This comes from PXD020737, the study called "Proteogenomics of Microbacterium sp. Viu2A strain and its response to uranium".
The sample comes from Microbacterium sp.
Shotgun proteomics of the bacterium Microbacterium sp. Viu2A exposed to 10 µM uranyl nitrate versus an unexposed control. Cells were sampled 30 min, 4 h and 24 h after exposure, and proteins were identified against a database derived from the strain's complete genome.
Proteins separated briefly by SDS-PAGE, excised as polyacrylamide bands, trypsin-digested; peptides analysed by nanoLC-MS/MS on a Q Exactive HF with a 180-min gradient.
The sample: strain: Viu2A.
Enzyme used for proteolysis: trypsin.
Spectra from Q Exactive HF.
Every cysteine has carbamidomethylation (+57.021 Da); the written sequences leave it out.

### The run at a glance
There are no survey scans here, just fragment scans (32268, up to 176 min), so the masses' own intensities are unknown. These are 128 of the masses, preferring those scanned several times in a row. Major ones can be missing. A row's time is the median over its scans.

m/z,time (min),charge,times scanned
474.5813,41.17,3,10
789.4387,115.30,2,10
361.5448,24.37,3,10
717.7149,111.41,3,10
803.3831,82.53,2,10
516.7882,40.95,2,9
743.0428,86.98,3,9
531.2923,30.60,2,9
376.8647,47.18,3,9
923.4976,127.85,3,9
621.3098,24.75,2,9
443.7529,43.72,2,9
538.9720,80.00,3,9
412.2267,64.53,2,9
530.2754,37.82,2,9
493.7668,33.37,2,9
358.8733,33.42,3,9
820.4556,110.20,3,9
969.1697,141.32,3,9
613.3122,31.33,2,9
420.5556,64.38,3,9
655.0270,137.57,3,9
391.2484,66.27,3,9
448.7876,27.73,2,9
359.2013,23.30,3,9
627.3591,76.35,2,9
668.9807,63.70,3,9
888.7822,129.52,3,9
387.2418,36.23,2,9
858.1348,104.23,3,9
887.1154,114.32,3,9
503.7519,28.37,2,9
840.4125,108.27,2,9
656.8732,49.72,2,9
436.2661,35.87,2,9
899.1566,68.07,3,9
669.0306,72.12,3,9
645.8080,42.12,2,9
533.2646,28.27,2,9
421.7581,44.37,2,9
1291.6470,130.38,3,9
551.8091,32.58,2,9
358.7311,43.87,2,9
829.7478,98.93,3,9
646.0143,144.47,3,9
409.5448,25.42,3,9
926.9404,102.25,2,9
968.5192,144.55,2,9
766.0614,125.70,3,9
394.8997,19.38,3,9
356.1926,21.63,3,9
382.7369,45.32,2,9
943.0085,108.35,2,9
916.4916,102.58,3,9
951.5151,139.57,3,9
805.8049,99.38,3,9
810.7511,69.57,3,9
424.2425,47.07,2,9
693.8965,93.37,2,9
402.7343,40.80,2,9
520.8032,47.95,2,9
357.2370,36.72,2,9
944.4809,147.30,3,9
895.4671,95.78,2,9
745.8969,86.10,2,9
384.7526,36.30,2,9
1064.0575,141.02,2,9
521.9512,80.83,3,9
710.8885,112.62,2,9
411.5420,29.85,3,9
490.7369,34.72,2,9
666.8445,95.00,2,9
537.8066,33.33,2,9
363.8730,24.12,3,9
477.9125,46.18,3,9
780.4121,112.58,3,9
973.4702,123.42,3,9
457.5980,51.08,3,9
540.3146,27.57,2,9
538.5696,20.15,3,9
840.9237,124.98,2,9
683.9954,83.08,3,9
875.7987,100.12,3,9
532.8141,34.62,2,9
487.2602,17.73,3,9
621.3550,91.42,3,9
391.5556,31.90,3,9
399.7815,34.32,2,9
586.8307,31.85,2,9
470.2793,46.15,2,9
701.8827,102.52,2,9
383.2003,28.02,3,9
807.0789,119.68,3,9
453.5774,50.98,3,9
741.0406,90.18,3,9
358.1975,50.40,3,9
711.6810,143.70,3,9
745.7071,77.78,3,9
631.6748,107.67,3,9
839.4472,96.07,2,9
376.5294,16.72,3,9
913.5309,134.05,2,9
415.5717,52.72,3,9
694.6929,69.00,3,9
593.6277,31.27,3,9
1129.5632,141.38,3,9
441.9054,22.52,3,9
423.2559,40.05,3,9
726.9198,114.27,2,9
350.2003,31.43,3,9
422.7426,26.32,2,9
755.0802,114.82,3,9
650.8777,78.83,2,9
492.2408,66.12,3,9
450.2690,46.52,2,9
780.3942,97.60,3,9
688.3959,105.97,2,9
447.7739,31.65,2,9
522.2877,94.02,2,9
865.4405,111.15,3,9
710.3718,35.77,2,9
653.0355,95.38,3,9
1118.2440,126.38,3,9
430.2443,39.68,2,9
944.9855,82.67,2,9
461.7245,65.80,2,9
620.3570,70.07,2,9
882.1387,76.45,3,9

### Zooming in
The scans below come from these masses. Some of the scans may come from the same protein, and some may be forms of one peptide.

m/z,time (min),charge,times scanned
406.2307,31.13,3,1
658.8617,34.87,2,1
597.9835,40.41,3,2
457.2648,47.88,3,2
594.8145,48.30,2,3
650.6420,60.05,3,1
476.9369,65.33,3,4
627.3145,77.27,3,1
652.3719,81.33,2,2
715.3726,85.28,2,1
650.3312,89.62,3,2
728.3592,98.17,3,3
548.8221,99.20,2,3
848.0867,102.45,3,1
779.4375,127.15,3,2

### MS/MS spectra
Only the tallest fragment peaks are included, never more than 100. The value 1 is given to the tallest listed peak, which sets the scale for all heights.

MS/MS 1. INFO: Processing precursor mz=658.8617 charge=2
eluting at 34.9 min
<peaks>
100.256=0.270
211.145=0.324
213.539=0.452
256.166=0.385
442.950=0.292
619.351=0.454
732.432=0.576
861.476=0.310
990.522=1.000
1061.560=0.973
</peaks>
Peptide: AALAEELSTQRK (0.90)
Protein: Cell division ATP-binding protein FtsE (ftsE, A0A4Y4B7T2, Microbacterium maritypicum)
Identified fragments: [(256.166, "b3+"), (619.351, "y5+"), (732.432, "y6+"), (861.476, "y7+"), (990.522, "y8+"), (1061.560, "y9+")]

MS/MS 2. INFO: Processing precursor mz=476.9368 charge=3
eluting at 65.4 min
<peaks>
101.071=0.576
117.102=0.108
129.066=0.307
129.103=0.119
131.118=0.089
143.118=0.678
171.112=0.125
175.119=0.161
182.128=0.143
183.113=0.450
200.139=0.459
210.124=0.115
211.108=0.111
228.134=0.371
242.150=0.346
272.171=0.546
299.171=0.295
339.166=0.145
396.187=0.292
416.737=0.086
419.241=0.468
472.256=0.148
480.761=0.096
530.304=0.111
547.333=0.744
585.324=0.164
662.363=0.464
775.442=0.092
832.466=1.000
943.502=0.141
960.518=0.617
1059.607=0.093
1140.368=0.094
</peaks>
Peptide: AGIQVQGLDKFPR (0.99)
Protein: 2,3,4,5-tetrahydropyridine-2,6-dicarboxylate N-succinyltransferase (dapD, A0AAD3ZZT7, Microbacterium maritypicum)
Identified fragments: [(101.071, "a2+"), (129.066, "b2+"), (143.118, "internal-GI-CO"), (171.112, "internal-GI"), (175.119, "y1+"), (200.139, "internal-QV-CO"), (210.124, "y3++"), (228.134, "internal-QV"), (242.150, "b3+"), (272.171, "y2+"), (299.171, "internal-GIQ"), (416.737, "y7++"), (419.241, "y3+"), (472.256, "y8-NH3++"), (480.761, "y8++"), (530.304, "y9++"), (547.333, "y4+"), (585.324, "y10-H2O++"), (662.363, "y5+"), (775.442, "y6+"), (832.466, "y7+"), (943.502, "y8-NH3+"), (960.518, "y8+")]

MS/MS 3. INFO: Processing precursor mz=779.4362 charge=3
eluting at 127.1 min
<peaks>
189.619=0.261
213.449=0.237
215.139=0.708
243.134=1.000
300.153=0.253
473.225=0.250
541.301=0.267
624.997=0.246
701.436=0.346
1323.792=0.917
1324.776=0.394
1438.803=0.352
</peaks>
Peptide: LEETIGAAIDPEGLLIGIVEKR (0.60)
Protein: tRNA pseudouridine synthase B (truB, A0AAD3X4A1, Microbacterium maritypicum), if the peptide is right
Identified fragments: [(215.139, "a2+"), (243.134, "b2+"), (300.153, "internal-AID"), (473.225, "b4+"), (701.436, "y6+"), (1323.792, "y12+"), (1438.803, "y13+")]

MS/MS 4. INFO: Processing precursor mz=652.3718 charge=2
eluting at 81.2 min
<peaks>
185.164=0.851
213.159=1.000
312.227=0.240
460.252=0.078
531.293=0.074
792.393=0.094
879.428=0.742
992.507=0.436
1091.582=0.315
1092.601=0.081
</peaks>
Peptide: LVVISNFAGVER (0.99)
Protein: a variant or close relative of 1,4-alpha-glucan branching protein GlgB (glgB, A0ACD4B1G8, Microbacterium maritypicum)
Identified fragments: [(185.164, "a2+"), (213.159, "b2+"), (312.227, "b3+"), (460.252, "y4+"), (531.293, "y5+"), (792.393, "y7+"), (879.428, "y8+"), (992.507, "y9+"), (1091.582, "y10+")]

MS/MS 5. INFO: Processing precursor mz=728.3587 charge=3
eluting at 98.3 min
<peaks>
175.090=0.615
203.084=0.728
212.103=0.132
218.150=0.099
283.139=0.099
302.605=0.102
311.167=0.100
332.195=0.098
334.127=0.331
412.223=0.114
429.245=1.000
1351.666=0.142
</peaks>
Peptide: AMMAFLVDAYREEQVPNAK (0.90)
Protein: Glycine--tRNA ligase (NMQ05_16380, A0ACD4B4R8, Microbacterium maritypicum)
Identified fragments: [(175.090, "a2+"), (203.084, "b2+"), (212.103, "internal-PN"), (218.150, "y2+"), (283.139, "internal-PNA"), (332.195, "y3+"), (334.127, "b3+"), (412.223, "y4-NH3+"), (429.245, "y4+")]

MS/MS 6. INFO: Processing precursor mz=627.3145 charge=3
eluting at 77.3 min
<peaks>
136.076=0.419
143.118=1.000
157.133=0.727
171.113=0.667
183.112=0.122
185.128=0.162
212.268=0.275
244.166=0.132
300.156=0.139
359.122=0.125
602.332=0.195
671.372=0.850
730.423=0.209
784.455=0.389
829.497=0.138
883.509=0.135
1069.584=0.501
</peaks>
Peptide: GLEVGADDYMVKPFNPK (0.90)
Protein: DNA-binding response regulator MtrA (mtrA, A0A4Y4B8L0, Microbacterium maritypicum)
Identified fragments: [(136.076, "immonium Y"), (143.118, "a2+"), (171.113, "b2+"), (244.166, "y2+"), (300.156, "b3+"), (359.122, "internal-GADD"), (602.332, "y5+"), (730.423, "y6+"), (829.497, "y7+")]

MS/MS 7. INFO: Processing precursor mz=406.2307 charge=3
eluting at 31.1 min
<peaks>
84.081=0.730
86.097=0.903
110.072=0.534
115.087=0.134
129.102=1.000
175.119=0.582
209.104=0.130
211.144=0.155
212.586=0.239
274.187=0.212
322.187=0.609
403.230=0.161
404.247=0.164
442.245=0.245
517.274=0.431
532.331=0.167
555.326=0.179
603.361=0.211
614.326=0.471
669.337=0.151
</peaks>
Peptide: LAHPLAPNEVR (0.99)
Protein: FBP domain-containing protein (PWF71_04070, A0AAJ6APN6, Microbacterium maritypicum)
Identified fragments: [(86.097, "immonium L/I"), (110.072, "immonium H"), (175.119, "y1+"), (209.104, "internal-AH"), (211.144, "internal-PL"), (274.187, "y2+"), (322.187, "b3+"), (403.230, "y3+"), (517.274, "y4+"), (603.361, "b6+"), (614.326, "y5+")]

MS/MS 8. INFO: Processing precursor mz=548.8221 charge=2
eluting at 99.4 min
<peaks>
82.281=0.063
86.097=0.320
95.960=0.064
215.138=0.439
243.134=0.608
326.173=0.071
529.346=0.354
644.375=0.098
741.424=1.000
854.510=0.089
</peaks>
Peptide: ELLPDLLAGR (0.90)
Protein: Acyl-CoA dehydrogenase family protein (NMQ05_09255, A0ACD4B1F0, Microbacterium maritypicum)
Identified fragments: [(86.097, "immonium L/I"), (215.138, "a2+"), (243.134, "b2+"), (326.173, "internal-LPD"), (529.346, "y5+"), (644.375, "y6+"), (741.424, "y7+"), (854.510, "y8+")]

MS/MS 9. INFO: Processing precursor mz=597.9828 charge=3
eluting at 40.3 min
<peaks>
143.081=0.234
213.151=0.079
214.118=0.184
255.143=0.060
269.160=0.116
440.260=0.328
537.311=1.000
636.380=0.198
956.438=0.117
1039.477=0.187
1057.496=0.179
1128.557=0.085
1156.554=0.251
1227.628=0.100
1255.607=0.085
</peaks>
Peptide: AAAAVDRDGETVVPPAPR (0.90)
Protein: Cell division ATP-binding protein FtsE (ftsE, A0A4Y4B7T2, Microbacterium maritypicum)
Identified fragments: [(143.081, "b2+"), (214.118, "b3+"), (255.143, "y2-NH3+"), (269.160, "y5++"), (440.260, "y4+"), (537.311, "y5+"), (636.380, "y6+"), (956.438, "b10+"), (1039.477, "b11-H2O+"), (1057.496, "b11+"), (1128.557, "a12+"), (1156.554, "b12+")]

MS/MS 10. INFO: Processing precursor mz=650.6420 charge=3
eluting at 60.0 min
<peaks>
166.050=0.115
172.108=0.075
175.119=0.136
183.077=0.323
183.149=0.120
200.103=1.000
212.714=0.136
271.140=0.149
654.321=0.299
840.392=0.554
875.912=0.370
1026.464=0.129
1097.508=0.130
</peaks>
Peptide: AQAPLWERDNDASSFSR (0.90)
Protein: 1,4-alpha-glucan branching protein GlgB (glgB, A0ACD4B1G8, Microbacterium maritypicum)
Identified fragments: [(172.108, "a2+"), (175.119, "y1+"), (183.077, "b2-NH3+"), (200.103, "b2+"), (271.140, "b3+"), (654.321, "y6+"), (840.392, "y14++"), (875.912, "y15++")]

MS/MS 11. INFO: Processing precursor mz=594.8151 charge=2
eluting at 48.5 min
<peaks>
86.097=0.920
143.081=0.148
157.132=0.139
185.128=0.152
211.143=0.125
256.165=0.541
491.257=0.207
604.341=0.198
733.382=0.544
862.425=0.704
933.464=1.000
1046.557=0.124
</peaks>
Against scan 1, this peptide measures about 128.09 Da lighter. The peaks in common include scan 1's b3+. Shifted by that mass: that scan's y5+ to 491.257 (y4+ here), y6+ to 604.341 (y5+ here), y7+ to 733.382 (y6+ here), y8+ to 862.425 (y7+ here), y9+ to 933.464 (y8+ here).
Peptide: AALAEELSTQR (0.99)
Protein: Cell division ATP-binding protein FtsE (ftsE, A0A4Y4B7T2, Microbacterium maritypicum)
Identified fragments: [(86.097, "immonium L/I"), (143.081, "b2+"), (157.132, "internal-AL-CO"), (185.128, "internal-AL"), (256.165, "b3+"), (491.257, "y4+"), (604.341, "y5+"), (733.382, "y6+"), (862.425, "y7+"), (933.464, "y8+"), (1046.557, "y9+")]

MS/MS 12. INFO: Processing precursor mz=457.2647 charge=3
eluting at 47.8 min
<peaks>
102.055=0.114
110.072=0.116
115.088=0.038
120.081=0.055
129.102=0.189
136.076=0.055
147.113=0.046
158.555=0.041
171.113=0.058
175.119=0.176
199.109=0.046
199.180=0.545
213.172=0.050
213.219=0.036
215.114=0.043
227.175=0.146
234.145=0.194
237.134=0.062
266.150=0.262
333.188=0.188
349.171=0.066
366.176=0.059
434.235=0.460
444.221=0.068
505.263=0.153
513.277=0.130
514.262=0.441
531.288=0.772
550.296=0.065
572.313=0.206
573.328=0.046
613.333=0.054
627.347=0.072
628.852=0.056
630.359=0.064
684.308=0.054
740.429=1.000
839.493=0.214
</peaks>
Peptide: LILREDVPTTGR (0.99)
Protein: Cell division ATP-binding protein FtsE (ftsE, A0A4Y4B7T2, Microbacterium maritypicum)
Identified fragments: [(102.055, "immonium E"), (171.113, "internal-PT-CO"), (175.119, "y1+"), (199.109, "internal-PT"), (199.180, "a2+"), (215.114, "y2-NH3+"), (227.175, "b2+"), (266.150, "y5++"), (333.188, "y3+"), (434.235, "y4+"), (513.277, "y5-H2O+"), (514.262, "y5-NH3+"), (531.288, "y5+"), (572.313, "y10++"), (613.333, "y6-NH3+"), (628.852, "y11++"), (630.359, "y6+"), (740.429, "b6+"), (839.493, "b7+")]
Probably mixed in: VHEIAAELGVDSK (3+), giving y1+ 147.113, y2+ 234.145, b2+ 237.134, y3+ 349.171, b3+ 366.176, y5+ 505.263, b5+ 550.296

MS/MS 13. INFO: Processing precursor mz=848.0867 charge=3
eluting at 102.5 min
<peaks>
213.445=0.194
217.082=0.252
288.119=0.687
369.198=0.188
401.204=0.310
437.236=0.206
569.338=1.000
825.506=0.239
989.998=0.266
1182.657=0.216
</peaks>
Peptide: TDALYPPIEPYETGELLVGDGHR (0.60)
Protein: Proline iminopeptidase (pip, A0AAJ5VCE2, Microbacterium maritypicum), if the peptide is right
Identified fragments: [(217.082, "b2+"), (288.119, "b3+"), (369.198, "y3+"), (401.204, "b4+"), (437.236, "internal-PPIE"), (989.998, "y18++")]

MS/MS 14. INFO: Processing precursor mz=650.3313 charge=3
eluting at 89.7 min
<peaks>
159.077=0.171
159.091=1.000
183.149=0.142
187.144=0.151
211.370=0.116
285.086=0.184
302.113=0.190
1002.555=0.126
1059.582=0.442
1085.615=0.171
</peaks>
Peptide: SAWDYGPLGTELKENIR (0.60)
Protein: Glycine--tRNA ligase (NMQ05_16380, A0ACD4B4R8, Microbacterium maritypicum), if the peptide is right
Identified fragments: [(159.077, "b2+"), (159.091, "immonium W"), (302.113, "internal-WD"), (1002.555, "y8+"), (1059.582, "y9+")]

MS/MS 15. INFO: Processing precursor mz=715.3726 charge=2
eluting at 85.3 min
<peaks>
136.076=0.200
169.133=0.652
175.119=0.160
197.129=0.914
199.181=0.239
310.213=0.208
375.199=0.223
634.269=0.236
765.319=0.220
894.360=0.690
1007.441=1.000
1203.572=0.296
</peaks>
Peptide: ILPVLEMSGDEAR (0.99)
Protein: tRNA pseudouridine synthase B (truB, A0AAD3X4A1, Microbacterium maritypicum)
Identified fragments: [(169.133, "internal-PV-CO"), (175.119, "y1+"), (197.129, "internal-PV"), (199.181, "a2+"), (310.213, "internal-LPV"), (375.199, "y3+"), (634.269, "y6+"), (765.319, "y7+"), (894.360, "y8+"), (1007.441, "y9+"), (1203.572, "y11+")]

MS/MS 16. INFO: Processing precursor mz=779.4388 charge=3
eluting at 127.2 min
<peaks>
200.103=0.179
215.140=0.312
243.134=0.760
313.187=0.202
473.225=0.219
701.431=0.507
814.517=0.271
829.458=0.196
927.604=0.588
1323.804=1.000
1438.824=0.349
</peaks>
Peptide: LEETIGAAIDPEGLLIGIVEKR (0.90)
Protein: tRNA pseudouridine synthase B (truB, A0AAD3X4A1, Microbacterium maritypicum)
Identified fragments: [(200.103, "internal-GAA"), (215.140, "a2+"), (243.134, "b2+"), (313.187, "internal-IGAA"), (473.225, "b4+"), (701.431, "y6+"), (814.517, "y7+"), (927.604, "y8+"), (1323.804, "y12+"), (1438.824, "y13+")]

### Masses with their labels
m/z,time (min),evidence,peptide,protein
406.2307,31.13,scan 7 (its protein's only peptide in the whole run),LAHPLAPNEVR,FBP domain-containing protein (A0AAJ6APN6) (rests on one peptide)
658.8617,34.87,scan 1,AALAEELSTQRK,ftsE
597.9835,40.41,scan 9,AAAAVDRDGETVVPPAPR,ftsE
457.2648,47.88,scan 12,LILREDVPTTGR,ftsE
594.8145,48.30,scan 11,AALAEELSTQR,ftsE
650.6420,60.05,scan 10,AQAPLWERDNDASSFSR,glgB
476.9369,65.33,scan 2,AGIQVQGLDKFPR,dapD
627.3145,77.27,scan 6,GLEVGADDYMVKPFNPK,mtrA
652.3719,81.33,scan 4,LVVISNFAGVER,a variant or close relative of glgB
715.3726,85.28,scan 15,ILPVLEMSGDEAR,truB
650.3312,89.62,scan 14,SAWDYGPLGTELKENIR (uncertain),"Glycine--tRNA ligase (A0ACD4B4R8), if the peptide is right"
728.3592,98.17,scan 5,AMMAFLVDAYREEQVPNAK,Glycine--tRNA ligase (A0ACD4B4R8)
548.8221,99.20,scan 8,ELLPDLLAGR,Acyl-CoA dehydrogenase family protein (A0ACD4B1F0)
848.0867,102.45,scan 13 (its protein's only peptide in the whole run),TDALYPPIEPYETGELLVGDGHR (uncertain),"pip, if the peptide is right (rests on one peptide)"
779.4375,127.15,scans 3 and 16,LEETIGAAIDPEGLLIGIVEKR,truB

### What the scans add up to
- Scans 1, 9, 11 and 12: 4 peptides of Cell division ATP-binding protein FtsE (ftsE, A0A4Y4B7T2, Microbacterium maritypicum). These scans cover residues 48-59 and 266-295 of its 364 residues.
- Scans 4 and 10: 2 peptides of 1,4-alpha-glucan branching protein GlgB (glgB, A0ACD4B1G8, Microbacterium maritypicum) or of its close relatives.
- Scans 15 and 16: 2 peptides of tRNA pseudouridine synthase B (truB, A0AAD3X4A1, Microbacterium maritypicum). These scans cover residues 234-246 and 261-282 of its 297 residues. Scan 3 may belong here too.